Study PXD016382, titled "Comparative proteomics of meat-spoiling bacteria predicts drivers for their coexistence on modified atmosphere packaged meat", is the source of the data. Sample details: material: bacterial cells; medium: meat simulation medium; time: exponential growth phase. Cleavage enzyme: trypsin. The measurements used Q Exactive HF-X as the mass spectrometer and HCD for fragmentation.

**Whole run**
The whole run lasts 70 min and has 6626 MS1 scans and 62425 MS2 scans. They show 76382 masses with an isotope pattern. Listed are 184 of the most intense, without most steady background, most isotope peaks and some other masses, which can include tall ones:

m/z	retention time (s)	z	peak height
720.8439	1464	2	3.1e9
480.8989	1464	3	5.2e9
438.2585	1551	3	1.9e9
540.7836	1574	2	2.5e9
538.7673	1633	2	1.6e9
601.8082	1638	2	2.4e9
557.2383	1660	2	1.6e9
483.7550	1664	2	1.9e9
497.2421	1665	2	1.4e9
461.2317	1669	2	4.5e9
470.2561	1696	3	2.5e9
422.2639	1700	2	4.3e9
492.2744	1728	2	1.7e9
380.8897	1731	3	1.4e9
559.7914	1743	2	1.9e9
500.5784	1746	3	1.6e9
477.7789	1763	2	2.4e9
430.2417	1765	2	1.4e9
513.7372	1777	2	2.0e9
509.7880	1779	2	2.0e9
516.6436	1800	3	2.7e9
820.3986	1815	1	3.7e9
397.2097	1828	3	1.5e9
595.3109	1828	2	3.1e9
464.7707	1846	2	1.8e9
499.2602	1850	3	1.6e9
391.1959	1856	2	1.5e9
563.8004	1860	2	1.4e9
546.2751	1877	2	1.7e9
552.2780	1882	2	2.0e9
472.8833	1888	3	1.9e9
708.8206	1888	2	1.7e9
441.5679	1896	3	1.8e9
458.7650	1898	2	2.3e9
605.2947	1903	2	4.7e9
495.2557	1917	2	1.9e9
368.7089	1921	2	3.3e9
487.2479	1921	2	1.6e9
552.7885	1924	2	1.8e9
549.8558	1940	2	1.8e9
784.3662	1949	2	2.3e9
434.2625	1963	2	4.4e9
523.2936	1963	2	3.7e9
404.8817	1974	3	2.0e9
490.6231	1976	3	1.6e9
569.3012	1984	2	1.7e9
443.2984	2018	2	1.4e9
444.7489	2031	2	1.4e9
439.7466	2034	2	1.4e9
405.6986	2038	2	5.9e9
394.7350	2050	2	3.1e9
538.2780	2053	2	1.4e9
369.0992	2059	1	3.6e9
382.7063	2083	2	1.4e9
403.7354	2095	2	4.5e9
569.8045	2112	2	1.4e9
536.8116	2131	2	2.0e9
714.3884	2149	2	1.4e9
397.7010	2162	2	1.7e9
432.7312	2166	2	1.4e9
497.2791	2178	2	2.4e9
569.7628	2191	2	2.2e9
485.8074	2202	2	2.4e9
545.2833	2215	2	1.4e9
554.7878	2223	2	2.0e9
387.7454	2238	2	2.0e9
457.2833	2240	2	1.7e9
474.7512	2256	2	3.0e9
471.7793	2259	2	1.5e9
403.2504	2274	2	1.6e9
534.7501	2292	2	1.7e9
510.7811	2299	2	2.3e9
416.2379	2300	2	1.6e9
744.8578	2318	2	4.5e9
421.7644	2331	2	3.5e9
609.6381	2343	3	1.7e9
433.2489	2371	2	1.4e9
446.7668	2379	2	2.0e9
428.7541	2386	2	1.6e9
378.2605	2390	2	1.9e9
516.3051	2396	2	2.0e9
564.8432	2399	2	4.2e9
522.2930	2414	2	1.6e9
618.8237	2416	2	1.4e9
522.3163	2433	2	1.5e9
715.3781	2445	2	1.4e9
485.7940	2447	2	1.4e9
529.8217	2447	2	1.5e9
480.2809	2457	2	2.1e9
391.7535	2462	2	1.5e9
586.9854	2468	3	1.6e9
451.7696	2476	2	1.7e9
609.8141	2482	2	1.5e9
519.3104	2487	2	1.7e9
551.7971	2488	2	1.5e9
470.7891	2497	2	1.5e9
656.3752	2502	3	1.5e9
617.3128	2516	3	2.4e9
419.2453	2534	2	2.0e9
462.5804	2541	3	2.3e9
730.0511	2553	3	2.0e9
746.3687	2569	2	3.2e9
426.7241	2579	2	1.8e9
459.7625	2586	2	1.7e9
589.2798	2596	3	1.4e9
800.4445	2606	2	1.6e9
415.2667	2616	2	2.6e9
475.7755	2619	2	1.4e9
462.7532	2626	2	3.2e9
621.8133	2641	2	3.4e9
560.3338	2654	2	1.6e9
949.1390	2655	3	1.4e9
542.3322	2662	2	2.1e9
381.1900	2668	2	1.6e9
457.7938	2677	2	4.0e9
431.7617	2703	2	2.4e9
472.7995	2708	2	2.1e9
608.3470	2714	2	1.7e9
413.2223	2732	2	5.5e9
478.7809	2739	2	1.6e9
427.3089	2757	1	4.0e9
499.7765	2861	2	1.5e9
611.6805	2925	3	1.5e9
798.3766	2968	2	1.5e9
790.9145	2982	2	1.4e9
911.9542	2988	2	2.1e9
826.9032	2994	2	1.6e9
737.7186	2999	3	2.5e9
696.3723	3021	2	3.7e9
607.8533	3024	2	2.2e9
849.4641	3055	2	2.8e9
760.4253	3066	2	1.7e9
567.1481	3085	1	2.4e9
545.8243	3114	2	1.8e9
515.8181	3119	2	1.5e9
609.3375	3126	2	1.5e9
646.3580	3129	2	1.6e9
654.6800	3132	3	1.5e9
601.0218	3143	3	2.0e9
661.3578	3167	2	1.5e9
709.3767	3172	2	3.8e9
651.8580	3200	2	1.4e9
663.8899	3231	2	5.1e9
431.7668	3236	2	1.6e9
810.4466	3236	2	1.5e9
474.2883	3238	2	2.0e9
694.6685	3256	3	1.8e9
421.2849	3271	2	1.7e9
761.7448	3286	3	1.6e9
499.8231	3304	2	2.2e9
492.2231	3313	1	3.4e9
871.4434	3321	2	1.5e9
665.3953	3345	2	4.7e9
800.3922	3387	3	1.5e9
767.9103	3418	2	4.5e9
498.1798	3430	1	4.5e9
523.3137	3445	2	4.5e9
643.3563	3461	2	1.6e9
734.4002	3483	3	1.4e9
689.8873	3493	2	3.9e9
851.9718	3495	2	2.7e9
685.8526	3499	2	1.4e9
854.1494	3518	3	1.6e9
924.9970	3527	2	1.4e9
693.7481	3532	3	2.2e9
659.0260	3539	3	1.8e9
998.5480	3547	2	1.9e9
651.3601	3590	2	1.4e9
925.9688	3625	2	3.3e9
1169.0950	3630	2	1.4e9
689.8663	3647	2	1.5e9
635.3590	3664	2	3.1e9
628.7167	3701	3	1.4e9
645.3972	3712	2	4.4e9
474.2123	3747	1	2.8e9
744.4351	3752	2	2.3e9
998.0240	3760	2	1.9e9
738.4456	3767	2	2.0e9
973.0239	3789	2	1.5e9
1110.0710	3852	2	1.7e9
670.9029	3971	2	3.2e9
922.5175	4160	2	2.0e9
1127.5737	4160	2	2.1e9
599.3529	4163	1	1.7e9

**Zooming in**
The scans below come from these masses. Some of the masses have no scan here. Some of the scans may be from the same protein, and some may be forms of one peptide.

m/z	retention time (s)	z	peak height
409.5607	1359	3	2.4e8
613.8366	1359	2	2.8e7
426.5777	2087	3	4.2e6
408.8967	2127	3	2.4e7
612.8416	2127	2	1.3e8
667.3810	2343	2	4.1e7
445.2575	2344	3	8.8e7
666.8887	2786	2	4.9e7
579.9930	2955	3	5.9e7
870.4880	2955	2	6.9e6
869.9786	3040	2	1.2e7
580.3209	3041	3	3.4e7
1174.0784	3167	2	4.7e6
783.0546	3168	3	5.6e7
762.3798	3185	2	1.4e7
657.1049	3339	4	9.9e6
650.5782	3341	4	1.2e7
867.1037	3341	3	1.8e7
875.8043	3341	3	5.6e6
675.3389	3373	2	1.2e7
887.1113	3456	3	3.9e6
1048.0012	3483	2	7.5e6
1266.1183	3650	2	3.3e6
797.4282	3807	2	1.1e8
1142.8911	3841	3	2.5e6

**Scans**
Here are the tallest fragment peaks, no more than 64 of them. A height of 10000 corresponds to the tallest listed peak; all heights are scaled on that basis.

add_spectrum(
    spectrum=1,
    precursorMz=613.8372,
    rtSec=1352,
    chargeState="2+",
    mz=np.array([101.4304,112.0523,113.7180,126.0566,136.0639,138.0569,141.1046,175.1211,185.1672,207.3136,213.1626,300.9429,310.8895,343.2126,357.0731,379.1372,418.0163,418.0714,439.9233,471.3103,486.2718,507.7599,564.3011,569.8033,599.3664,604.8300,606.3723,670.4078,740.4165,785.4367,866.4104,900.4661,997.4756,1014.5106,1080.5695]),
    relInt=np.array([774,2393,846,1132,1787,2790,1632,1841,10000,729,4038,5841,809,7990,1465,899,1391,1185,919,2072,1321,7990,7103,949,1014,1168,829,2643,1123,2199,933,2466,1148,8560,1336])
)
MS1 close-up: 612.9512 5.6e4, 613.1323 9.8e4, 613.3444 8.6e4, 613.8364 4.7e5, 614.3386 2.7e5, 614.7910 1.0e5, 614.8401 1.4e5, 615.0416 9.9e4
First choice: VLNDDAQKPAR, probability 99%
Protein: Arginine--tRNA ligase (argS, A0AAW9K761)
Peak identities: 175.12 = y_1 | 185.17 = a_2 | 213.16 = b_2 | 343.21 = y_3 | 471.31 = y_4 | 507.76 = y_9 2+ | 564.30 = y_10 2+ | 599.37 = y_5 | 604.83 = precursor-H2O 2+ | 670.41 = y_6 | 785.44 = y_7 | 900.47 = y_8 | 997.48 = y_9-NH3 | 1014.51 = y_9

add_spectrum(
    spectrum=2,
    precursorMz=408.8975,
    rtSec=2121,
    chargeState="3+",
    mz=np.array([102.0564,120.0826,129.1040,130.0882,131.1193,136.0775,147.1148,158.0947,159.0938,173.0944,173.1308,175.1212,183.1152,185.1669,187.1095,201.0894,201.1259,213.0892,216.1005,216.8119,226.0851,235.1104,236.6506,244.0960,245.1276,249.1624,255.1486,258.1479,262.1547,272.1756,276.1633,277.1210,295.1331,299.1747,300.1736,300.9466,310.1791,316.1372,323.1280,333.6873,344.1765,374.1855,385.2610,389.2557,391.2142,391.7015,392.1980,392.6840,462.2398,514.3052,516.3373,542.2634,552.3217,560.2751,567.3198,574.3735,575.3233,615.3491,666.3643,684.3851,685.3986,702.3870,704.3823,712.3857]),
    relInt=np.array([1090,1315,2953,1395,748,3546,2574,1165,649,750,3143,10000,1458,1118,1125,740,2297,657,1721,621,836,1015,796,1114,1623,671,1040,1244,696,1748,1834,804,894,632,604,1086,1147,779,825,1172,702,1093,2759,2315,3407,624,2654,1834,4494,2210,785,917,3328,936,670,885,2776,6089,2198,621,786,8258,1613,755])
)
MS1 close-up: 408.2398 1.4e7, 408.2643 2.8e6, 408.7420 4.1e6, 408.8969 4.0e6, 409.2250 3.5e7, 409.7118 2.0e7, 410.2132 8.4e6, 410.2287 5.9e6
First choice: KSDGATLYITR, probability 99%
Protein: Arginine--tRNA ligase (argS, A0AAW9K761)
Peak identities: 136.08 = Y immonium | 158.09 = y_1-NH3 | 175.12 = y_1 | 244.10 = internal DGA | 389.26 = y_3 | 542.26 = b_6-H2O | 552.32 = y_4 | 560.28 = b_6

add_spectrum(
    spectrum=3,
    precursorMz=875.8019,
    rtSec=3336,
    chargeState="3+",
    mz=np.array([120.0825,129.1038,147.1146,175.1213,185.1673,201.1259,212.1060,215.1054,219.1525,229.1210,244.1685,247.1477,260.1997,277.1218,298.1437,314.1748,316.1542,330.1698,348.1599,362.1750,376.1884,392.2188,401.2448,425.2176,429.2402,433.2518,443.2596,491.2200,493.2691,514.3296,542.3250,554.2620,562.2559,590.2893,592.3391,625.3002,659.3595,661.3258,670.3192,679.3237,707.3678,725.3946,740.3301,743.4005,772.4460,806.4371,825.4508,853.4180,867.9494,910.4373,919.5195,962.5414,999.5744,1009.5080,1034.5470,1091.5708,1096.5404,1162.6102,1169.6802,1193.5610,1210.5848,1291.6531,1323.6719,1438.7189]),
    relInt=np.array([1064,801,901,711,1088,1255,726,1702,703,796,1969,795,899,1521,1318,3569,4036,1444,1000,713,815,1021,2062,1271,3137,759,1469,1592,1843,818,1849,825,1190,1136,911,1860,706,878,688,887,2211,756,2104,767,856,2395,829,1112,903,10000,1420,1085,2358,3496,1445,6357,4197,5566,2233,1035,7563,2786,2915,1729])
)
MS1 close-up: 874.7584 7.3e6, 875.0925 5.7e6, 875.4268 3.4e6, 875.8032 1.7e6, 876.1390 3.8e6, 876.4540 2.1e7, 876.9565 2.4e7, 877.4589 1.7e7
First choice: NPDLADKDTTASQVGIGAVIFHDLK, probability 90%
Protein: Arginine--tRNA ligase (argS, A0AAW9K761)
Peak identities: 120.08 = F immonium | 129.10 = y_1-H2O | 147.11 = y_1 | 212.11 = b_2 | 260.20 = y_2 | 659.36 = y_5 | 670.32 = b_13-H2O 2+ | 679.32 = b_13 2+ | 772.45 = y_6 | 999.57 = y_9 | 1169.68 = y_11
Probable second peptide in the scan: VDVFEAGDIVDVTGTSK/2 at m/z 876.45, with 215.11 = b_2 | 314.17 = b_3 | 392.22 = y_4 | 493.27 = y_5 | 590.29 = b_5 | 592.34 = y_6 | 661.33 = b_6 | 707.37 = y_7 | 806.44 = y_8 | 919.52 = y_9 | 1034.55 = y_10 | 1091.57 = y_11 | 1162.61 = y_12 | 1291.65 = y_13 | 1438.72 = y_14

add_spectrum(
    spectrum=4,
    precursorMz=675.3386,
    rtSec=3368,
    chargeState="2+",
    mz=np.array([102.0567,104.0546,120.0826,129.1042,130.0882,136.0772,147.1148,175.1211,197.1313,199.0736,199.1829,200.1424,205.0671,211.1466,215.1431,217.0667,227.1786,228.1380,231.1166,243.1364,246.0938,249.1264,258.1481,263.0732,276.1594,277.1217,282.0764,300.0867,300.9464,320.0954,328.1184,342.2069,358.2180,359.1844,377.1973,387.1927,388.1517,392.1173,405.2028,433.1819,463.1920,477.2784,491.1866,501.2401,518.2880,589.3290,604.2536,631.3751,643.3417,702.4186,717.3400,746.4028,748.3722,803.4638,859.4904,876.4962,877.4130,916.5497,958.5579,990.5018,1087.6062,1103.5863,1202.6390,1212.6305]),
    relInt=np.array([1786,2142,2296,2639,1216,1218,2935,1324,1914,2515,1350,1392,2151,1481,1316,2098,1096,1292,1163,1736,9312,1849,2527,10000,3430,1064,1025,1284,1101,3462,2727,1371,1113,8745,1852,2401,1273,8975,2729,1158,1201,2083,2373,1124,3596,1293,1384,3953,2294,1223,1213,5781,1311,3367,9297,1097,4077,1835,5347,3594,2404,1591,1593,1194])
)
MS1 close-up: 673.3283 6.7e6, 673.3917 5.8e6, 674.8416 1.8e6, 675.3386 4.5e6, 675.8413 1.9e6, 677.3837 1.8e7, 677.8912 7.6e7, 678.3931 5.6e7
First choice: M[Oxidation]DEVLDLLEEK, probability 99%
Protein: Arginine--tRNA ligase (argS, A0AAW9K761)
Peak identities: 102.06 = E immonium | 104.05 = M immonium | 129.10 = y_1-H2O | 130.09 = y_1-NH3 | 147.11 = y_1 | 199.07 = b_2-CH4SO | 199.18 = internal LL-CO | 215.14 = internal LE-CO | 227.18 = internal LL | 243.14 = internal LE | 258.15 = y_2-H2O | 263.07 = b_2 | 276.16 = y_2 | 328.12 = b_3-CH4SO | 342.21 = internal EVL | 387.19 = y_3-H2O | 392.12 = b_3 | 405.20 = y_3 | 463.19 = a_4 | 491.19 = b_4 | 518.29 = y_4 | 631.38 = y_5 | 643.34 = precursor-CH4SO 2+ | 746.40 = y_6 | 859.49 = y_7 | 958.56 = y_8 | 1087.61 = y_9 | 1202.64 = y_10

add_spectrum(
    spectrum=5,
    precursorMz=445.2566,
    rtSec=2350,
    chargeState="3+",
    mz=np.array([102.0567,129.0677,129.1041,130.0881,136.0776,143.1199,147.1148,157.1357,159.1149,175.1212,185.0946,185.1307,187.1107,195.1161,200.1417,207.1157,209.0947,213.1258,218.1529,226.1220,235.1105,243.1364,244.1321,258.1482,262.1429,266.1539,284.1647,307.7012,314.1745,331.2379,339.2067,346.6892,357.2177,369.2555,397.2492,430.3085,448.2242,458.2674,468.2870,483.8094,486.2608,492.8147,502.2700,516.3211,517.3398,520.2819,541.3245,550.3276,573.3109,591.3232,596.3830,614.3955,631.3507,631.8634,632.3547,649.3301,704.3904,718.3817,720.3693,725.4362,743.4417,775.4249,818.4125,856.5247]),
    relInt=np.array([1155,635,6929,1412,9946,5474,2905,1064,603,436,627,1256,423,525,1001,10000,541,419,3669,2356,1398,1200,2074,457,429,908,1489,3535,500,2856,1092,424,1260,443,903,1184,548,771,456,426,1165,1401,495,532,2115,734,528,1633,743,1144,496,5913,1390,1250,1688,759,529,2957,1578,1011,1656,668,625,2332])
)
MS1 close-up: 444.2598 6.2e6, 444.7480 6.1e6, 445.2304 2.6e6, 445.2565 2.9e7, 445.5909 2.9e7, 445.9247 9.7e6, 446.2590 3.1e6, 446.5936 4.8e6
First choice: AYDKLEPSVIAK, probability 99%
Protein: Arginine--tRNA ligase (argS, A0AAW9K761)
Peak identities: 102.06 = E immonium | 129.10 = y_1-H2O | 130.09 = y_1-NH3 | 136.08 = Y immonium | 147.11 = y_1 | 157.14 = internal IA-CO | 159.11 = internal SV-CO | 185.09 = internal PS | 185.13 = internal IA | 187.11 = internal SV | 200.14 = y_2-H2O | 207.12 = a_2 | 218.15 = y_2 | 235.11 = b_2 | 243.14 = internal LE | 244.13 = internal DK | 266.15 = internal PSV-H2O | 284.16 = internal PSV | 307.70 = y_6 2+ | 331.24 = y_3 | 357.22 = internal DKL | 397.25 = internal PSVI | 430.31 = y_4 | 468.29 = internal KLEP | 483.81 = y_9-H2O 2+ | 486.26 = internal DKLE | 492.81 = y_9 2+ | 502.27 = b_9 2+ | 517.34 = y_5 | 520.28 = internal YDKL | 541.32 = y_10-H2O 2+ | 550.33 = y_10 2+ | 573.31 = b_5-H2O | 591.32 = b_5 | 596.38 = y_6-H2O | 614.40 = y_6 | 631.86 = y_11 2+ | 720.37 = b_6 | 725.44 = y_7-H2O | 743.44 = y_7 | 856.52 = y_8

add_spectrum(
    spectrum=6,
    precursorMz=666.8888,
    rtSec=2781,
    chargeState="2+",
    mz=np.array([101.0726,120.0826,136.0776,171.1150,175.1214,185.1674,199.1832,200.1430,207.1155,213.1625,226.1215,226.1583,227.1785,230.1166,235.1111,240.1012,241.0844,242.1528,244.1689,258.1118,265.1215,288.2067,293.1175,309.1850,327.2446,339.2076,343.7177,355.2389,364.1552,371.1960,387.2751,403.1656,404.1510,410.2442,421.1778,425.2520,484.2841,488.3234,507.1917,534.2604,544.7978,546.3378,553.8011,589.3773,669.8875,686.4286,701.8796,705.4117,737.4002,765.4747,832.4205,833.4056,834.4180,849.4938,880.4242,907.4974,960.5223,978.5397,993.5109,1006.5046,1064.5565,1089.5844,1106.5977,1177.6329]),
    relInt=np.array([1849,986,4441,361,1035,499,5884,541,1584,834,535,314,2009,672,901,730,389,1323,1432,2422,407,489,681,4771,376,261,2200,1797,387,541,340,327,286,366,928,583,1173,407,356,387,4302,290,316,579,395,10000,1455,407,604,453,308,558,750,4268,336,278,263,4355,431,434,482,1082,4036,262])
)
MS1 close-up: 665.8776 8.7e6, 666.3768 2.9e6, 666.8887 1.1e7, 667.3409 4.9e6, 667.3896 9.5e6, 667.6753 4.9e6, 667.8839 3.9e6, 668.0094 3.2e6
First choice: LIQEYPTTVLR, probability 99%
Protein: Arginine--tRNA ligase (argS, A0AAW9K761)
Peak identities: 101.07 = Q immonium | 136.08 = Y immonium | 175.12 = y_1 | 185.17 = internal VL-CO | 199.18 = a_2 | 213.16 = internal VL | 227.18 = b_2 | 230.12 = internal QE-CO | 240.10 = internal QE-H2O | 242.15 = internal IQ | 258.11 = internal QE | 265.12 = internal EY-CO | 288.21 = y_2 | 293.12 = internal EY | 327.24 = a_3 | 343.72 = y_6 2+ | 355.24 = b_3 | 371.20 = internal IQE | 387.28 = y_3 | 403.17 = internal QEY-H2O | 421.18 = internal QEY | 425.25 = y_7 2+ | 484.28 = b_4 | 488.32 = y_4 | 534.26 = internal IQEY | 544.80 = y_9-H2O 2+ | 553.80 = y_9 2+ | 589.38 = y_5 | 686.43 = y_6 | 849.49 = y_7 | 960.52 = y_8-H2O | 978.54 = y_8 | 1106.60 = y_9

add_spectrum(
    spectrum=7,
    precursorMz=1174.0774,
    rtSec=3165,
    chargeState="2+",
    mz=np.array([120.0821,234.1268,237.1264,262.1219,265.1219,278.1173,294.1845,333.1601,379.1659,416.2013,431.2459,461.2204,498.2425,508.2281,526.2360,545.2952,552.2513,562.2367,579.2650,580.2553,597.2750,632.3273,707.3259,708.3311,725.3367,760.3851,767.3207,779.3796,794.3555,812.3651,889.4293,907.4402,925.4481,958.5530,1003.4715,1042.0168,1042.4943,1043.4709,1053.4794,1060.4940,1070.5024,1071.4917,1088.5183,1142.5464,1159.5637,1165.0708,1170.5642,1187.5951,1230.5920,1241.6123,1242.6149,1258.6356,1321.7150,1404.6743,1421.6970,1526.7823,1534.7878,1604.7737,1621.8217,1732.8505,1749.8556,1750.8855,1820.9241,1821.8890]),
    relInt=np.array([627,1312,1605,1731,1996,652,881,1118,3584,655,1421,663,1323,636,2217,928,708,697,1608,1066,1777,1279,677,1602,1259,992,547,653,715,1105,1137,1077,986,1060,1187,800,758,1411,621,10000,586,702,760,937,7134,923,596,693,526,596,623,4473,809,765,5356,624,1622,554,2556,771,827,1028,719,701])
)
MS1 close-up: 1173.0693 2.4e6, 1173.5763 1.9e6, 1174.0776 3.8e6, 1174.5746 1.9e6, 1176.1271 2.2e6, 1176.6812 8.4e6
First choice: TYNFAQSLYVVGNEQSNHFK as its M+1 isotope, probability 99%
Protein: Arginine--tRNA ligase (argS, A0AAW9K761)
Peak identities: 120.08 = F immonium | 234.13 = internal NF-CO | 237.13 = a_2 | 262.12 = internal NF | 265.12 = b_2 | 278.12 = internal YN | 294.18 = y_2 | 333.16 = internal NFA | 379.17 = b_3 | 431.25 = y_3 | 461.22 = internal NFAQ | 498.24 = a_4 | 508.23 = b_4-H2O | 526.24 = b_4 | 545.30 = y_4 | 579.27 = b_5-H2O | 597.28 = b_5 | 632.33 = y_5 | 707.33 = b_6-H2O | 708.33 = b_6-H2O iso1 | 725.34 = b_6 | 760.39 = y_6 | 794.36 = b_7-H2O | 812.37 = b_7 | 889.43 = y_7 | 907.44 = b_8-H2O | 925.45 = b_8 | 1003.47 = y_8 | 1042.49 = y_9-H2O | 1043.47 = y_9-NH3 | 1060.49 = y_9 | 1070.50 = b_9-H2O | 1071.49 = b_9-NH3 | 1088.52 = b_9 | 1142.55 = y_10-NH3 | 1159.56 = y_10 | 1165.07 = precursor-NH3 2+ | 1170.56 = b_10-NH3 | 1187.60 = b_10 | 1241.61 = y_11-NH3 | 1242.61 = y_11-NH3 iso1 | 1258.64 = y_11 | 1404.67 = y_12-NH3 | 1421.70 = y_12 | 1534.79 = y_13 | 1621.82 = y_14 | 1732.85 = y_15-NH3 | 1820.92 = y_16

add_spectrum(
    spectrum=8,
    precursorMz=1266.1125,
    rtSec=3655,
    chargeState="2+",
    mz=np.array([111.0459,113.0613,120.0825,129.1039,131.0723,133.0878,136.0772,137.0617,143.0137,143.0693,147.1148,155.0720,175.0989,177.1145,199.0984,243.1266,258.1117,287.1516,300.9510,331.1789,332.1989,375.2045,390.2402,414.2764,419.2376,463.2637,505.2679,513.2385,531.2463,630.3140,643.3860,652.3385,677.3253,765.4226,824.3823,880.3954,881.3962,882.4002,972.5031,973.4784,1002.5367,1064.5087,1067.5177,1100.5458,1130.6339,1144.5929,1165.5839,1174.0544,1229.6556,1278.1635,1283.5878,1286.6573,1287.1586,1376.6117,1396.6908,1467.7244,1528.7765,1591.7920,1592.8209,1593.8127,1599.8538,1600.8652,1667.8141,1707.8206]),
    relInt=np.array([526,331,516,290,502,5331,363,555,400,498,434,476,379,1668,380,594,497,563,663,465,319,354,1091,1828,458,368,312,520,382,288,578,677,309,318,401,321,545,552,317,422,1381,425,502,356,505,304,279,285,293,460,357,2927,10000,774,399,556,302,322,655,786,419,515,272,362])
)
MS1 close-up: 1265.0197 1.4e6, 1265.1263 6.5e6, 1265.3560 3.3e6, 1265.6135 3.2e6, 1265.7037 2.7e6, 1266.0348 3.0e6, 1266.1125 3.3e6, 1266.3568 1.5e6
First choice: AADVSFDSASLALDDEYSWEVIK, probability 90%
Protein: Arginine--tRNA ligase (argS, A0AAW9K761)
Peak identities: 120.08 = F immonium | 129.10 = y_1-H2O | 136.08 = Y immonium | 147.11 = y_1 | 258.11 = b_3 | 1064.51 = b_11 | 1283.59 = y_10 | 1396.69 = y_11 | 1467.72 = y_12 | 1667.81 = y_14

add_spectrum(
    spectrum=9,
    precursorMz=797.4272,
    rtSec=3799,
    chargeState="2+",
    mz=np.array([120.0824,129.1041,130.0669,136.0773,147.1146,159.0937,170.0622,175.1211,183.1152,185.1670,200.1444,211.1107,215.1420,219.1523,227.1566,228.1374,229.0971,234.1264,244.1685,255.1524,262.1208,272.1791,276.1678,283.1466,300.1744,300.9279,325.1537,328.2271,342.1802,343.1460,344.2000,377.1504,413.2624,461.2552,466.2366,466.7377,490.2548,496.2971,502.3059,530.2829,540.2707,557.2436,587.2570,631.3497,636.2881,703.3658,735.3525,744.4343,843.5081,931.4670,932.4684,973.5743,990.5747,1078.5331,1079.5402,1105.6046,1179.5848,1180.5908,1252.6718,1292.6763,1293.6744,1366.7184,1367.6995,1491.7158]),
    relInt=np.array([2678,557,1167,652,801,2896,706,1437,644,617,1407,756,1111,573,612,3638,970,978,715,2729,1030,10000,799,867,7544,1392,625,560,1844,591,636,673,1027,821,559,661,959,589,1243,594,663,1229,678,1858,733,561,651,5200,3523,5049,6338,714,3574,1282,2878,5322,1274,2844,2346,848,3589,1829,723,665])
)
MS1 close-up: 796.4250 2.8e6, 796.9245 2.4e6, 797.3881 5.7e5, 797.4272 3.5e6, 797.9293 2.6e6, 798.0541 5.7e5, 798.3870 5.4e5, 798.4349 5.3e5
First choice: LNNFDFVLEEVVR, probability 99%
Protein: Arginine--tRNA ligase (argS, A0AAW9K761)
Peak identities: 120.08 = F immonium | 175.12 = y_1 | 200.14 = a_2 | 211.11 = b_2-NH3 | 228.14 = b_2 | 325.15 = b_3-NH3 | 342.18 = b_3 | 377.15 = internal NFD | 502.31 = y_4 | 587.26 = b_5-NH3 | 631.35 = y_5 | 744.43 = y_6 | 843.51 = y_7 | 990.57 = y_8 | 1105.60 = y_9 | 1252.67 = y_10 | 1366.72 = y_11

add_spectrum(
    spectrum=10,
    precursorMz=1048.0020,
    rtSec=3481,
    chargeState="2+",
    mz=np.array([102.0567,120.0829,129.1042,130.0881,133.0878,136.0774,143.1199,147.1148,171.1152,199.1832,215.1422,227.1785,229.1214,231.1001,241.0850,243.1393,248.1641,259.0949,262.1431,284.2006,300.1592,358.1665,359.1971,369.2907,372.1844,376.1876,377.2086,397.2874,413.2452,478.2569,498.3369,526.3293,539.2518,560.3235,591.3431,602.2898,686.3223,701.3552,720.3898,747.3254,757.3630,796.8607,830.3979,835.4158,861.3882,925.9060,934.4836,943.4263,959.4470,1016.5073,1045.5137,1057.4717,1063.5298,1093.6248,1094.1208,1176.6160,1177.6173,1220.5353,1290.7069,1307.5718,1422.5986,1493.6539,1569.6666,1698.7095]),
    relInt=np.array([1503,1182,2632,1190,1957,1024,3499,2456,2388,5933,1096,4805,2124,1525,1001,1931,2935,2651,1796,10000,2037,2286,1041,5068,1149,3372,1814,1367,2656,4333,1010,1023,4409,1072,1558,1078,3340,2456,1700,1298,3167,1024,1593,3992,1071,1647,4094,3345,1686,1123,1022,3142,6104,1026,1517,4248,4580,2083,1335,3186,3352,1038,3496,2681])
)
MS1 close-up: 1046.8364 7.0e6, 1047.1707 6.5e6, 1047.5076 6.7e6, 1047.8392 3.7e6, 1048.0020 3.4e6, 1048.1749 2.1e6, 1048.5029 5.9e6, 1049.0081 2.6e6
First choice: LLGIEFDSYNGEAFYNDK, probability 99%
Protein: Arginine--tRNA ligase (argS, A0AAW9K761)
Peak identities: 102.06 = E immonium | 120.08 = F immonium | 129.10 = y_1-H2O | 130.09 = y_1-NH3 | 136.08 = Y immonium | 143.12 = internal LG-CO | 147.11 = y_1 | 171.12 = internal LG | 199.18 = a_2 | 215.14 = internal IE-CO | 227.18 = b_2 | 243.14 = internal IE | 262.14 = y_2 | 284.20 = b_3 | 300.16 = internal GIE | 369.29 = a_4 | 376.19 = y_3 | 397.29 = b_4 | 413.25 = internal LGIE | 498.34 = a_5 | 526.33 = b_5 | 539.25 = y_4 | 686.32 = y_5 | 757.36 = y_6 | 925.91 = y_16-H2O 2+ | 943.43 = y_8 | 1057.47 = y_9 | 1220.54 = y_10 | 1307.57 = y_11 | 1422.60 = y_12 | 1569.67 = y_13 | 1698.71 = y_14

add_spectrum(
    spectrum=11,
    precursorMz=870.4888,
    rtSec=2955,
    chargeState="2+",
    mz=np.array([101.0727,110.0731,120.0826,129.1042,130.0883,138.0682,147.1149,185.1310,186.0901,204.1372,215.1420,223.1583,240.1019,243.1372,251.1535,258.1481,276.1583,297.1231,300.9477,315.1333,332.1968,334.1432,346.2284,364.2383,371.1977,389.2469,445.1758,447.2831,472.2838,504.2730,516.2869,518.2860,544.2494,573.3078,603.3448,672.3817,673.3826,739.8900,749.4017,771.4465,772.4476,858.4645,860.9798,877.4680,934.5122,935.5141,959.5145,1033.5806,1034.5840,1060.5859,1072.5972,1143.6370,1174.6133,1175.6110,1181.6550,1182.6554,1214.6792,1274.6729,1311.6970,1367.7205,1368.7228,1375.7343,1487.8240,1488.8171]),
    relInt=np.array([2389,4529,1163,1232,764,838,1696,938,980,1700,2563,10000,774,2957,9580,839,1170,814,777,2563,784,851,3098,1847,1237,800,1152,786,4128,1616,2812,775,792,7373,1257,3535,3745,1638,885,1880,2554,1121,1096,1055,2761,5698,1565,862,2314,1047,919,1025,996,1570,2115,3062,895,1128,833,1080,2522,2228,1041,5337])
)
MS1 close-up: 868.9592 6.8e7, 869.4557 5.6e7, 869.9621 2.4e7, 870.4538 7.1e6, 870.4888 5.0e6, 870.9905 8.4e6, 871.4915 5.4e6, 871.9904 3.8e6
First choice: HILTVDNGATIVDLEK as its M+2 isotope, probability 75%; alternatively HILTVDN[Deamidated]GATIVDLEK as its M+1 isotope, probability 25%
The 1 Da shift has two readings: isotope or deamidation.
Protein: Arginine--tRNA ligase (argS, A0AAW9K761)
Peak identities (first sequence): 110.07 = H immonium | 129.10 = y_1-H2O | 130.09 = y_1-NH3 | 147.11 = y_1 | 223.16 = a_2 | 251.15 = b_2 | 258.15 = y_2-H2O | 276.16 = y_2 | 346.23 = b_3-H2O | 364.24 = b_3 | 389.25 = y_3 | 447.28 = b_4-H2O | 504.27 = y_4 | 603.34 = y_5 | 860.98 = precursor-NH3 2+ | 1174.61 = y_11 | 1175.61 = y_11 iso1 | 1487.82 = y_14 | 1488.82 = y_14 iso1

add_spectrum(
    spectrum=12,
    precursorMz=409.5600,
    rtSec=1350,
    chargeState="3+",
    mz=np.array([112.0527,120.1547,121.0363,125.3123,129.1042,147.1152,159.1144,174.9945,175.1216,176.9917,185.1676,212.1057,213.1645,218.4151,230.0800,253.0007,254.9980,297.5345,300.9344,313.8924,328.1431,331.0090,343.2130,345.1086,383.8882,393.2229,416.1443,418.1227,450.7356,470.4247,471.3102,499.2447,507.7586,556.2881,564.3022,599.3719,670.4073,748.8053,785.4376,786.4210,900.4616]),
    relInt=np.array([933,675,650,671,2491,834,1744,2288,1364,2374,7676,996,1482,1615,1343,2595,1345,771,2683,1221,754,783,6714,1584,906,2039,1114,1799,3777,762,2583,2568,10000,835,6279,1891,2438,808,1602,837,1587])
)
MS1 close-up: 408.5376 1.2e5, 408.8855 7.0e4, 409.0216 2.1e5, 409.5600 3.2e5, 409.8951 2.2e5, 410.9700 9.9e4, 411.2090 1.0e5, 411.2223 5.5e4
The same neutral mass as scan 1, in a different charge state and at about the same time. The peaks in common include that scan's y_3, y_4, y_5, y_6, y_7, y_8, y_9 2+ and y_10 2+.
First choice: VLNDDAQKPAR, probability 99%
Protein: Arginine--tRNA ligase (argS, A0AAW9K761)
Peak identities: 175.12 = y_1 | 185.17 = a_2 | 213.16 = b_2 | 230.08 = internal ND | 343.21 = y_3 | 345.11 = internal NDD | 393.22 = y_7 2+ | 416.14 = internal NDDA | 450.74 = y_8 2+ | 471.31 = y_4 | 499.24 = y_9-NH3 2+ | 507.76 = y_9 2+ | 564.30 = y_10 2+ | 599.37 = y_5 | 670.41 = y_6 | 785.44 = y_7 | 900.46 = y_8

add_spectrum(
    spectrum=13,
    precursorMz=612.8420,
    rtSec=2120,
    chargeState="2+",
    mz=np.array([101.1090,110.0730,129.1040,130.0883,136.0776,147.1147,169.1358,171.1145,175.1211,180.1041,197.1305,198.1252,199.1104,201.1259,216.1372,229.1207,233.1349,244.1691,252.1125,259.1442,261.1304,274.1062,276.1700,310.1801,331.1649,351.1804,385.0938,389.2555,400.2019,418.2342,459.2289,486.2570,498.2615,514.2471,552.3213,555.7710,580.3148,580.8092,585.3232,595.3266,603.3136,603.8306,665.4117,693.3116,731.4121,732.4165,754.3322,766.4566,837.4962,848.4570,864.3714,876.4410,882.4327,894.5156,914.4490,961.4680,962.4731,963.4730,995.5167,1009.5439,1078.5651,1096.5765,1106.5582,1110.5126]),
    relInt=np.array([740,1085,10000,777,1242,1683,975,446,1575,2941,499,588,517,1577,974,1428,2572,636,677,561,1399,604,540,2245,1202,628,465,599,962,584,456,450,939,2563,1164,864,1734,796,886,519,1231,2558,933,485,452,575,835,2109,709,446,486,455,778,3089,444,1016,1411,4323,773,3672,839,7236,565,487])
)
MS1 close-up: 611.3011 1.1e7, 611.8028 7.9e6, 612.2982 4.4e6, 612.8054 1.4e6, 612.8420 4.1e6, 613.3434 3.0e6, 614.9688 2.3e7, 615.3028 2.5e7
Same neutral mass as scan 2, at another charge and at about the same time. The peaks in common include scan 2's y_1, y_3 and y_4.
First choice: KSDGATLYITR, probability 99%
Protein: Arginine--tRNA ligase (argS, A0AAW9K761)
Peak identities: 101.11 = a_1 | 136.08 = Y immonium | 175.12 = y_1 | 198.13 = b_2-H2O | 199.11 = b_2-NH3 | 216.14 = b_2 | 259.14 = y_2-NH3 | 276.17 = y_2 | 331.16 = b_3 | 389.26 = y_3 | 459.23 = b_5 | 552.32 = y_4 | 603.83 = precursor-H2O 2+ | 665.41 = y_5 | 766.46 = y_6 | 837.50 = y_7 | 894.52 = y_8 | 1009.54 = y_9 | 1078.57 = y_10-H2O | 1096.58 = y_10

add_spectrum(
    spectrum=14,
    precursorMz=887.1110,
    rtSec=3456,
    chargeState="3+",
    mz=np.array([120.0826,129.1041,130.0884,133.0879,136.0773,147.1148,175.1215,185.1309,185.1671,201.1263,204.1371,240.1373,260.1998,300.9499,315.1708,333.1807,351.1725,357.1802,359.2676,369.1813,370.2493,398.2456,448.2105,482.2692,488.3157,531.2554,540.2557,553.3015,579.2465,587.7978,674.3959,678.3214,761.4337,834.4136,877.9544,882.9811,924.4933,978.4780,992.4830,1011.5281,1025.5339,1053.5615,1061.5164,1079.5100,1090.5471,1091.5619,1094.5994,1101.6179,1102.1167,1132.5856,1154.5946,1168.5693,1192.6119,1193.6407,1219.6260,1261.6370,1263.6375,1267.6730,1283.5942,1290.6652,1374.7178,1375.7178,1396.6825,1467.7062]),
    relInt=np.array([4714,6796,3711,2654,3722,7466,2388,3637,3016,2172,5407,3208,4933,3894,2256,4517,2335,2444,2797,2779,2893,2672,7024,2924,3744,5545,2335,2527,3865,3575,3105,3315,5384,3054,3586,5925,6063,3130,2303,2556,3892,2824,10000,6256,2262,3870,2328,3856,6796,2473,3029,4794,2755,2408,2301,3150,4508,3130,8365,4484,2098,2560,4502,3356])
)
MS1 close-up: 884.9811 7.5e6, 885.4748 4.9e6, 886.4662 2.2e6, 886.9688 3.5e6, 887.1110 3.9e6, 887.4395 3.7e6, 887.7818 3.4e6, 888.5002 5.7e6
Against scan 8, the neutral mass is about 128.10 Da heavier. Shared peaks include scan 8's y_1, y_10, y_11 and y_12. Shifted by that mass: scan 8's b_11 to 1192.61 (b_12 here).
First choice: KAADVSFDSASLALDDEYSWEVIK, probability 99%
Protein: Arginine--tRNA ligase (argS, A0AAW9K761)
Peak identities: 120.08 = F immonium | 129.10 = y_1-H2O | 130.09 = y_1-NH3 | 136.08 = Y immonium | 147.11 = y_1 | 260.20 = y_2 | 357.18 = internal AADV | 359.27 = y_3 | 369.18 = b_4-NH3 | 488.32 = y_4 | 531.26 = b_11-H2O 2+ | 540.26 = b_11 2+ | 587.80 = b_12-H2O 2+ | 674.40 = y_5 | 761.43 = y_6 | 834.41 = b_8 | 924.49 = y_7 | 992.48 = b_10 | 1061.52 = b_11-H2O | 1079.51 = b_11 | 1168.57 = y_9 | 1192.61 = b_12 | 1263.64 = b_13 | 1283.59 = y_10 | 1396.68 = y_11 | 1467.71 = y_12

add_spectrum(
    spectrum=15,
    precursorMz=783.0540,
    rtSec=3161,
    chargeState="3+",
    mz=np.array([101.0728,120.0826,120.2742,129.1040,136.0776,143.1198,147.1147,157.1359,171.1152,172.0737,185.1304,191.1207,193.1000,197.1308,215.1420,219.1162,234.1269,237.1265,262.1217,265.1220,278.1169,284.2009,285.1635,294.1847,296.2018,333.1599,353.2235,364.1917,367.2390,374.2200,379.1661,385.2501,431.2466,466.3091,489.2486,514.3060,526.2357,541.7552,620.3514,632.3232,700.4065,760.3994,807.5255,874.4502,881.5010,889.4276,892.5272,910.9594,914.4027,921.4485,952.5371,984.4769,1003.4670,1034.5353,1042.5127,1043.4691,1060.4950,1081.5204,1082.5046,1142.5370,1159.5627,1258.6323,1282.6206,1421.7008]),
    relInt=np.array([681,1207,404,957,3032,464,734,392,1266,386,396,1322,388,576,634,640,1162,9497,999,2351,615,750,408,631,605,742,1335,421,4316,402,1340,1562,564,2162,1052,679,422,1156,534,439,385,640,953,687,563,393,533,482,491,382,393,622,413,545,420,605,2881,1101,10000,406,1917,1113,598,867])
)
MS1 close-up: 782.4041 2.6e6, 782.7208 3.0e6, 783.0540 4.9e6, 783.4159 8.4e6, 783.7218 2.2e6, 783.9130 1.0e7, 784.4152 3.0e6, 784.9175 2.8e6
First choice: TYNFAQSLYVVGNEQSNHFK as its M+1 isotope, probability 99%
Protein: Arginine--tRNA ligase (argS, A0AAW9K761)
Peak identities: 101.07 = Q immonium | 120.08 = F immonium | 129.10 = y_1-H2O | 136.08 = Y immonium | 147.11 = y_1 | 237.13 = a_2 | 265.12 = b_2 | 294.18 = y_2 | 333.16 = internal NFA | 364.19 = internal SLY | 379.17 = b_3 | 431.25 = y_3 | 526.24 = b_4 | 632.32 = y_5 | 889.43 = y_7 | 910.96 = y_16 2+ | 1003.47 = y_8 | 1043.47 = y_9-NH3 | 1060.50 = y_9 | 1142.54 = y_10-NH3 | 1159.56 = y_10 | 1258.63 = y_11 | 1421.70 = y_12

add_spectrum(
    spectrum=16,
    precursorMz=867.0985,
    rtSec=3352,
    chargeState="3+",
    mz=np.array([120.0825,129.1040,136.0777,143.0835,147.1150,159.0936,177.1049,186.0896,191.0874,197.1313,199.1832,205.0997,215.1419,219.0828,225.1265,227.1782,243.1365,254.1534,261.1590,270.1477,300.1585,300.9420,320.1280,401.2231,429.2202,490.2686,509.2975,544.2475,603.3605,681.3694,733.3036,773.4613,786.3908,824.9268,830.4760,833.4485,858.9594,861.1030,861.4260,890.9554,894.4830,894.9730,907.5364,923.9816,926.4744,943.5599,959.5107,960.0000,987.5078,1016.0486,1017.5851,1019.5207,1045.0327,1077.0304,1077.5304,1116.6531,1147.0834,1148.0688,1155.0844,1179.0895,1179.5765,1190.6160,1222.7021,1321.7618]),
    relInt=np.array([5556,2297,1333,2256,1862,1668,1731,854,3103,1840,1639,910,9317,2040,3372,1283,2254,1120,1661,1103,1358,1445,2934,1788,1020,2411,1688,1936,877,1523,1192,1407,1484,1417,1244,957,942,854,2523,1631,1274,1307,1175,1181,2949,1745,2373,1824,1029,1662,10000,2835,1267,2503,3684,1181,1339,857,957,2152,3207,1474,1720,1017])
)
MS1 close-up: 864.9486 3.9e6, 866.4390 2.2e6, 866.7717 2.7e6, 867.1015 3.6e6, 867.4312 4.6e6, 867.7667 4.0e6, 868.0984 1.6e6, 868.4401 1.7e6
First choice: ELGFDWADQM[Oxidation]HHVPFGLITQGGK, probability 99%
Protein: Arginine--tRNA ligase (argS, A0AAW9K761)
Peak identities: 120.08 = F immonium | 129.10 = y_1-H2O | 147.12 = y_1 | 159.09 = W immonium | 177.10 = internal GF-CO | 186.09 = internal QG | 197.13 = internal VP | 199.18 = internal LI-CO | 205.10 = internal GF | 215.14 = a_2 | 225.13 = b_2-H2O | 227.18 = internal LI | 243.14 = b_2 | 261.16 = y_3 | 300.16 = b_3 | 320.13 = internal GFD | 401.22 = internal VPFG | 429.22 = b_4-H2O | 490.27 = y_5 | 509.30 = y_10 2+ | 544.25 = b_5-H2O | 773.46 = y_8 | 786.39 = y_21 3+ | 824.93 = y_15-NH3 2+ | 833.45 = y_15 2+ | 858.96 = y_16-CH4SO 2+ | 861.43 = precursor-NH3 3+ | 890.96 = y_16 2+ | 926.47 = y_17 2+ | 1017.59 = y_10 | 1019.52 = y_18 2+ | 1045.03 = y_19-CH4SO 2+ | 1077.03 = y_19 2+ | 1077.53 = y_19 2+ iso1 | 1116.65 = y_11

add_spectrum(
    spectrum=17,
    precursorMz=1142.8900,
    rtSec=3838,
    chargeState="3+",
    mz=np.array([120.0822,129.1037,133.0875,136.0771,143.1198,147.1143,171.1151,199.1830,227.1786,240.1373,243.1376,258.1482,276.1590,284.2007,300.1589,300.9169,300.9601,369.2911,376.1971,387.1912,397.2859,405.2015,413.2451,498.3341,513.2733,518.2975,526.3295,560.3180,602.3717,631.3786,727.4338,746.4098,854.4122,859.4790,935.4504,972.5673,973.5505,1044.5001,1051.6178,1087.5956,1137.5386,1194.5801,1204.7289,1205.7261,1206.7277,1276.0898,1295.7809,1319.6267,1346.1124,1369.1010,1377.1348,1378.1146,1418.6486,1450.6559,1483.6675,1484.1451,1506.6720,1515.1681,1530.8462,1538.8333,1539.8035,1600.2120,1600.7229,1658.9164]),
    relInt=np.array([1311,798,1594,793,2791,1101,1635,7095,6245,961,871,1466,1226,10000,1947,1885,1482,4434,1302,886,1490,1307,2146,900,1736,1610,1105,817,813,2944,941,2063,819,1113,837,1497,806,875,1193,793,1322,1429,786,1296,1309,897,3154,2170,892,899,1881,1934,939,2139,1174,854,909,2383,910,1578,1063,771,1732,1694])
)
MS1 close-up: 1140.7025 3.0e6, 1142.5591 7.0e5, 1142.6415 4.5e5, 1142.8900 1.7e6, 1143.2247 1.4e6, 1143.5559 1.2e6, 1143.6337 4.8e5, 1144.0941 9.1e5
First choice: LLGIEFDSYNGEAFYNDKM[Oxidation]DEVLDLLEEK as its M+1 isotope, probability 99%
Protein: Arginine--tRNA ligase (argS, A0AAW9K761)
Peak identities: 120.08 = F immonium | 129.10 = y_1-H2O | 136.08 = Y immonium | 143.12 = internal LG-CO | 147.11 = y_1 | 171.12 = internal LG | 199.18 = a_2 | 227.18 = b_2 | 243.14 = internal IE | 258.15 = y_2-H2O | 276.16 = y_2 | 284.20 = b_3 | 300.16 = internal GIE | 369.29 = a_4 | 387.19 = y_3-H2O | 397.29 = b_4 | 405.20 = y_3 | 413.25 = internal LGIE | 498.33 = a_5 | 526.33 = b_5 | 631.38 = y_5 | 746.41 = y_6 | 859.48 = y_7 | 935.45 = y_15 2+ | 1044.50 = y_17 2+ | 1087.60 = y_9 | 1137.54 = y_19 2+ | 1194.58 = y_20 2+ | 1276.09 = y_21 2+ | 1319.63 = y_22 2+ | 1377.13 = y_23 2+ | 1450.66 = y_24 2+ | 1506.67 = y_25-NH3 2+ | 1515.17 = y_25 2+ | 1600.21 = y_27 2+ | 1600.72 = y_27 2+ iso1

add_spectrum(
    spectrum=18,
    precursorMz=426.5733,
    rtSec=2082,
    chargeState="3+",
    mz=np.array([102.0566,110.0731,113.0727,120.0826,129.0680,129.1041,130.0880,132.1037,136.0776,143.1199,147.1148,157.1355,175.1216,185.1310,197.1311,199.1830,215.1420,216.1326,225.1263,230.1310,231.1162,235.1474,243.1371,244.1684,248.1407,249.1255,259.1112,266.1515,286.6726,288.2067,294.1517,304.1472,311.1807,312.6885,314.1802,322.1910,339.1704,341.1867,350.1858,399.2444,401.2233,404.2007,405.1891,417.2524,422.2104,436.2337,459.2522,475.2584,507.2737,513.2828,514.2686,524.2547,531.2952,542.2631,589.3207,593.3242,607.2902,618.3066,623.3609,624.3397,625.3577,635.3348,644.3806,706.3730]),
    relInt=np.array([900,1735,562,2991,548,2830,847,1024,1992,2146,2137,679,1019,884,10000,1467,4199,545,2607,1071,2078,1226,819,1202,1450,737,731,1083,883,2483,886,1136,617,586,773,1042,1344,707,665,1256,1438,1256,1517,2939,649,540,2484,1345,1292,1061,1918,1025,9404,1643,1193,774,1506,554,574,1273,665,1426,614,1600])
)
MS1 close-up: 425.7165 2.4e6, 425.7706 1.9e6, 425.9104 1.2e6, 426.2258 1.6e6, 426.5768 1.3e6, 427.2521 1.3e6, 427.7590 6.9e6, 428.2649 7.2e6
First choice: HAIHLAQAFNR, probability 99%
Protein: Arginine--tRNA ligase (argS, A0AAW9K761)
Peak identities: 110.07 = H immonium | 120.08 = F immonium | 175.12 = y_1 | 230.13 = b_4 2+ | 286.67 = b_5 2+ | 322.19 = b_3 | 436.23 = y_3 | 459.25 = b_4 | 507.27 = y_4 | 618.31 = y_5-NH3 | 635.33 = y_5 | 706.37 = y_6

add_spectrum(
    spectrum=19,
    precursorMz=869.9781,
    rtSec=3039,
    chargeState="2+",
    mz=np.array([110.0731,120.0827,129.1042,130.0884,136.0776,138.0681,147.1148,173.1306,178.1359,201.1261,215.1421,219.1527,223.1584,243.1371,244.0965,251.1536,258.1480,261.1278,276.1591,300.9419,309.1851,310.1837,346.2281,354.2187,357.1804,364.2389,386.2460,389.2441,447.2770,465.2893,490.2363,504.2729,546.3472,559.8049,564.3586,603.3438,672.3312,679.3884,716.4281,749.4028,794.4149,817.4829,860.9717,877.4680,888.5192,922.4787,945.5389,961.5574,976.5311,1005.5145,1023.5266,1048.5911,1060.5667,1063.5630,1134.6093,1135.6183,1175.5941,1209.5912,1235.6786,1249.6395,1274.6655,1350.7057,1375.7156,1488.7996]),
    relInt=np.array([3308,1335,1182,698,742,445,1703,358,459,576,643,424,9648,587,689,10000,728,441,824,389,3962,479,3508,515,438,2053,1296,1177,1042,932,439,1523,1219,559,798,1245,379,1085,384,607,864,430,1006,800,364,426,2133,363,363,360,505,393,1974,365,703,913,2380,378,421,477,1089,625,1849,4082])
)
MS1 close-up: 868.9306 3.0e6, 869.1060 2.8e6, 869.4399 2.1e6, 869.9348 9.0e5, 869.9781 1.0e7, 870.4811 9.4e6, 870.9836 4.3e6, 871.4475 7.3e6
First choice: HILTVDN[Deamidated]GATIVDLEK, probability 99%
Protein: Arginine--tRNA ligase (argS, A0AAW9K761)
Peak identities: 110.07 = H immonium | 129.10 = y_1-H2O | 130.09 = y_1-NH3 | 147.11 = y_1 | 173.13 = internal TV-CO | 201.13 = internal TV | 215.14 = internal LT | 223.16 = a_2 | 243.14 = internal LE | 244.10 = internal N[Deamidated]GA | 251.15 = b_2 | 258.15 = y_2-H2O | 276.16 = y_2 | 346.23 = b_3-H2O | 364.24 = b_3 | 389.24 = y_3 | 447.28 = b_4-H2O | 465.29 = b_4 | 504.27 = y_4 | 546.35 = b_5-H2O | 559.80 = b_11-H2O 2+ | 564.36 = b_5 | 603.34 = y_5 | 679.39 = b_6 | 716.43 = y_6 | 794.41 = b_7 | 817.48 = y_7 | 860.97 = precursor-H2O 2+ | 888.52 = y_8 | 922.48 = b_9 | 945.54 = y_9 | 1005.51 = b_10-H2O | 1023.53 = b_10 | 1060.57 = y_10 | 1175.59 = y_11 | 1235.68 = b_12 | 1274.67 = y_12 | 1350.71 = b_13 | 1375.72 = y_13 | 1488.80 = y_14

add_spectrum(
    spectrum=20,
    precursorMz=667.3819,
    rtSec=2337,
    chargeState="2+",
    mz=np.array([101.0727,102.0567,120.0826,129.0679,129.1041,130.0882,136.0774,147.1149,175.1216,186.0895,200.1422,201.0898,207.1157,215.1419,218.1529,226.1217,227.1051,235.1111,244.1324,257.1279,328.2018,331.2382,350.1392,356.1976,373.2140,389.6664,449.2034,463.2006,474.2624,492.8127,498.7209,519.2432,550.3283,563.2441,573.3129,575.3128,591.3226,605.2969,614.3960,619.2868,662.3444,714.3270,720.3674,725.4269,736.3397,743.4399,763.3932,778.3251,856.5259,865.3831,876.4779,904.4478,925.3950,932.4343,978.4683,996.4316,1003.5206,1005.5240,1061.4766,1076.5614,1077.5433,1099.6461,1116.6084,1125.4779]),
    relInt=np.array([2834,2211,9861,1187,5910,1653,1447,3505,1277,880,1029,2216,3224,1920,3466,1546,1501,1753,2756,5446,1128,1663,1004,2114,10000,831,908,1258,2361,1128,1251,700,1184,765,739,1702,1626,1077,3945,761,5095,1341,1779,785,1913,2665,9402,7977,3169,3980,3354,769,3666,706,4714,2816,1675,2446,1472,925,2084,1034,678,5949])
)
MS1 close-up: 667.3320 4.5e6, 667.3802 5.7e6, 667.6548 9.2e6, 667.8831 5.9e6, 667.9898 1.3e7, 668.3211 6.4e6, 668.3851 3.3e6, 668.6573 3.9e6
Same neutral mass as scan 5, at another charge and at about the same time. Shared peaks include that scan's y_1, y_2, y_3, y_6, y_7, y_8, y_9 2+ and y_10 2+.
First choice: AYDKLEPSVIAK, probability 99%
Protein: Arginine--tRNA ligase (argS, A0AAW9K761)
Peak identities: 102.06 = E immonium | 129.10 = y_1-H2O | 130.09 = y_1-NH3 | 136.08 = Y immonium | 147.11 = y_1 | 200.14 = y_2-H2O | 207.12 = a_2 | 218.15 = y_2 | 235.11 = b_2 | 331.24 = y_3 | 350.14 = b_3 | 492.81 = y_9 2+ | 550.33 = y_10 2+ | 573.31 = b_5-H2O | 591.32 = b_5 | 614.40 = y_6 | 720.37 = b_6 | 725.43 = y_7-H2O | 743.44 = y_7 | 856.53 = y_8 | 904.45 = b_8 | 1003.52 = b_9 | 1099.65 = y_10 | 1116.61 = b_10
Probable second peptide in the scan: RNM[Oxidation]TGSDFAEITSTTPEK/3 at m/z 667.66, with 373.21 = y_3 | 474.26 = y_4 | 519.24 = b_4 | 575.31 = y_5 | 662.34 = y_6 | 763.39 = y_7 | 778.33 = b_7 | 876.48 = y_8 | 925.40 = b_8 | 996.43 = b_9 | 1005.52 = y_9 | 1076.56 = y_10 | 1125.48 = b_10

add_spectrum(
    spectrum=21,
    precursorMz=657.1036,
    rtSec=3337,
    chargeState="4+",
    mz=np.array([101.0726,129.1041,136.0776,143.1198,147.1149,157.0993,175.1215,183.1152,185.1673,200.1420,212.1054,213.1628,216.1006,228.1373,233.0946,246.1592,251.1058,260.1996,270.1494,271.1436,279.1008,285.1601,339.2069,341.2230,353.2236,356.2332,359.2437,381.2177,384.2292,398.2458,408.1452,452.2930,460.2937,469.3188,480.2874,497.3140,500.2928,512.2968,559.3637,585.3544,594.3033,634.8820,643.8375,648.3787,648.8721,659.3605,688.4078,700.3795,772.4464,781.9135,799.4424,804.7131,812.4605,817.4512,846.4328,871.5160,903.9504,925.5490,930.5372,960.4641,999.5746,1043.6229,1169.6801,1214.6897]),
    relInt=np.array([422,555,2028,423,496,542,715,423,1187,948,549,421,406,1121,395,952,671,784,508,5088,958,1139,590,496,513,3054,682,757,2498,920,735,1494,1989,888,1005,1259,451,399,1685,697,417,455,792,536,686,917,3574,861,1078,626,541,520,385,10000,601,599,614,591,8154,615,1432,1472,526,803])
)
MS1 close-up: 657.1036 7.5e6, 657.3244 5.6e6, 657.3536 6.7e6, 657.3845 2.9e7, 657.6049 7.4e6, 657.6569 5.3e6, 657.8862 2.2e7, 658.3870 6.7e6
The same neutral mass as scan 3, in a different charge state and at about the same time. The peaks in common include scan 3's b_2, y_1, y_2, y_5, y_6, y_9 and y_11.
First choice: NPDLADKDTTASQVGIGAVIFHDLK, probability 90%
Protein: Arginine--tRNA ligase (argS, A0AAW9K761)
Peak identities: 101.07 = Q immonium | 129.10 = y_1-H2O | 147.11 = y_1 | 212.11 = b_2 | 260.20 = y_2 | 500.29 = y_9 2+ | 512.30 = y_4 | 634.88 = y_12 2+ | 659.36 = y_5 | 772.45 = y_6 | 871.52 = y_7 | 999.57 = y_9 | 1169.68 = y_11
Probable second peptide in the scan: VGNLLEEVTIAR/2 at m/z 657.39, with 157.10 = b_2 | 175.12 = y_1 | 246.16 = y_2 | 271.14 = b_3 | 359.24 = y_3 | 384.23 = b_4 | 460.29 = y_4 | 497.31 = b_5 | 559.36 = y_5 | 688.41 = y_6 | 817.45 = y_7 | 930.54 = y_8 | 1043.62 = y_9 | 1214.69 = y_11

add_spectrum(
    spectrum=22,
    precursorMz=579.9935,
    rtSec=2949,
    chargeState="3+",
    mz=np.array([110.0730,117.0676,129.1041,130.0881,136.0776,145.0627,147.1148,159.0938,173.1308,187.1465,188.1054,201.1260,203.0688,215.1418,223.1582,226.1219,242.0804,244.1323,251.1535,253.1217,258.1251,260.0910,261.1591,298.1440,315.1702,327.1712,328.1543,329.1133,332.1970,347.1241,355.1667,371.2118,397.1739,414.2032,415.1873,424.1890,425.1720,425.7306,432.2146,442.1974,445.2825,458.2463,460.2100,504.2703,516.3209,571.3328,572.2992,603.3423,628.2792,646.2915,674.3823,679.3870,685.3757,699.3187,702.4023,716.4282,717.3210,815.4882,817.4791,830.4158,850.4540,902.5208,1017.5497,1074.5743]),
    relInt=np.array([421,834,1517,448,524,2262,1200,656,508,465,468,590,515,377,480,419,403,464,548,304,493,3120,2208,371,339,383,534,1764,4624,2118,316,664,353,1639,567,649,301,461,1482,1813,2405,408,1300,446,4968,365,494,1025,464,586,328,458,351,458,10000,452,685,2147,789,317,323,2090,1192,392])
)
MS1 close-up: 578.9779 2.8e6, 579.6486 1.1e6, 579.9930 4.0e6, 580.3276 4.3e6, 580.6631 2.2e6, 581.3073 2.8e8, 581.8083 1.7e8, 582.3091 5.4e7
Compared with scan 19, the neutral mass is about 0.98 Da lighter. The peaks in common include that scan's b_2, b_6, y_1, y_4, y_5, y_6 and y_7.
First choice: HILTVDNGATIVDLEK, probability 90%
Protein: Arginine--tRNA ligase (argS, A0AAW9K761)
Peak identities: 110.07 = H immonium | 129.10 = y_1-H2O | 130.09 = y_1-NH3 | 147.11 = y_1 | 223.16 = a_2 | 251.15 = b_2 | 425.73 = b_8 2+ | 504.27 = y_4 | 603.34 = y_5 | 679.39 = b_6 | 716.43 = y_6 | 817.48 = y_7 | 850.45 = b_8

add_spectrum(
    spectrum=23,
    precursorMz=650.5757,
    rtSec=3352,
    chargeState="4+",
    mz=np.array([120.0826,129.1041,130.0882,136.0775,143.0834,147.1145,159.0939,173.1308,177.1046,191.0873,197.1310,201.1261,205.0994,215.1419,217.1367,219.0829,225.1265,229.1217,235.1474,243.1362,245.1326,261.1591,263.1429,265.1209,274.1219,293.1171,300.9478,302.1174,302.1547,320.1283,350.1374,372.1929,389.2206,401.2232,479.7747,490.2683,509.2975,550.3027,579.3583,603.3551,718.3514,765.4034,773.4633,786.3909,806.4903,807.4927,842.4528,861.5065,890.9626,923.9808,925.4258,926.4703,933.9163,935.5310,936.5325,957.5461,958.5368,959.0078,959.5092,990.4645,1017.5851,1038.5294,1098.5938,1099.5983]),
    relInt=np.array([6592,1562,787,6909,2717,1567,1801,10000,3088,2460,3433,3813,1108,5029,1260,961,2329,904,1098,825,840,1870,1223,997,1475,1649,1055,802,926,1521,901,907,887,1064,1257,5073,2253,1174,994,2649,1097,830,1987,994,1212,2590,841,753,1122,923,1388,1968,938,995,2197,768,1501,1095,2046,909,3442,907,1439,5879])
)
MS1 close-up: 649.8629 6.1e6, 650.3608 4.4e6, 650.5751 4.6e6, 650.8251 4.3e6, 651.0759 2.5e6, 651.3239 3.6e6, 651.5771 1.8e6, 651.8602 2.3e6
Same neutral mass as scan 16, in a different charge state and at about the same time. Recurring here: scan 16's y_3, y_5, y_8, y_10, y_10 2+, y_16 2+, y_17 2+ and y_21 3+.
First choice: ELGFDWADQM[Oxidation]HHVPFGLITQGGK, probability 90%
Protein: Arginine--tRNA ligase (argS, A0AAW9K761)
Peak identities: 120.08 = F immonium | 129.10 = y_1-H2O | 130.09 = y_1-NH3 | 147.11 = y_1 | 159.09 = W immonium | 215.14 = a_2 | 225.13 = b_2-H2O | 243.14 = b_2 | 261.16 = y_3 | 302.15 = internal PFG | 320.13 = internal GFD | 372.19 = y_4-NH3 | 389.22 = y_4 | 401.22 = internal VPFG | 490.27 = y_5 | 509.30 = y_10 2+ | 603.36 = y_6 | 718.35 = y_19 3+ | 773.46 = y_8 | 786.39 = y_21 3+ | 890.96 = y_16 2+ | 926.47 = y_17 2+ | 933.92 = b_16-NH3 2+ | 990.46 = b_17-NH3 2+ | 1017.59 = y_10
Probable second peptide in the scan: SIYENITFALK/2 at m/z 649.86, with 201.13 = b_2 | 579.36 = y_5 | 806.49 = y_7 | 935.53 = y_8 | 1098.59 = y_9

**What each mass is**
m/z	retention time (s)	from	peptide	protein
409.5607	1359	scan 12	VLNDDAQKPAR	argS
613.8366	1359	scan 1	VLNDDAQKPAR	argS
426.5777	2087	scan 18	HAIHLAQAFNR	argS
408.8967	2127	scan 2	KSDGATLYITR	argS
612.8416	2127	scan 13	KSDGATLYITR	argS
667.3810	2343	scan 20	AYDKLEPSVIAK	argS
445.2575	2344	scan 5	AYDKLEPSVIAK	argS
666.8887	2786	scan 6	LIQEYPTTVLR	argS
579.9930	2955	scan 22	HILTVDNGATIVDLEK	argS
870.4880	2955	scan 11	HILTVDNGATIVDLEK as its M+2 isotope (uncertain)	argS
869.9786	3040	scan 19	HILTVDN[Deamidated]GATIVDLEK	argS
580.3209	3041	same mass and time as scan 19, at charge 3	HILTVDN[Deamidated]GATIVDLEK	argS
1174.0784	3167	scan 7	TYNFAQSLYVVGNEQSNHFK as its M+1 isotope	argS
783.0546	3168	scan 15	TYNFAQSLYVVGNEQSNHFK as its M+1 isotope	argS
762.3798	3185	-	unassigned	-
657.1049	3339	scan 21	NPDLADKDTTASQVGIGAVIFHDLK	argS
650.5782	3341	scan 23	ELGFDWADQM[Oxidation]HHVPFGLITQGGK	argS
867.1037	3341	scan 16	ELGFDWADQM[Oxidation]HHVPFGLITQGGK	argS
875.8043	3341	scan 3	NPDLADKDTTASQVGIGAVIFHDLK	argS
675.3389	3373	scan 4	M[Oxidation]DEVLDLLEEK	argS
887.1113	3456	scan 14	KAADVSFDSASLALDDEYSWEVIK	argS
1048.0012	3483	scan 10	LLGIEFDSYNGEAFYNDK	argS
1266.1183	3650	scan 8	AADVSFDSASLALDDEYSWEVIK	argS
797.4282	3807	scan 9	LNNFDFVLEEVVR	argS
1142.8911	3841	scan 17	LLGIEFDSYNGEAFYNDKM[Oxidation]DEVLDLLEEK as its M+1 isotope	argS

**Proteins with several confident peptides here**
- Scans 1, 2, 3, 4, 5, 6, 7, 8, 9, 10, 11, 12, 13, 14, 15, 16, 17, 18, 19, 20, 21, 22 and 23: 15 peptides of Arginine--tRNA ligase (argS, A0AAW9K761). These scans cover residues 246-290, 300-310, 321-340, 348-370, 401-425, 429-441, 463-520 and 527-537 of its 563 residues.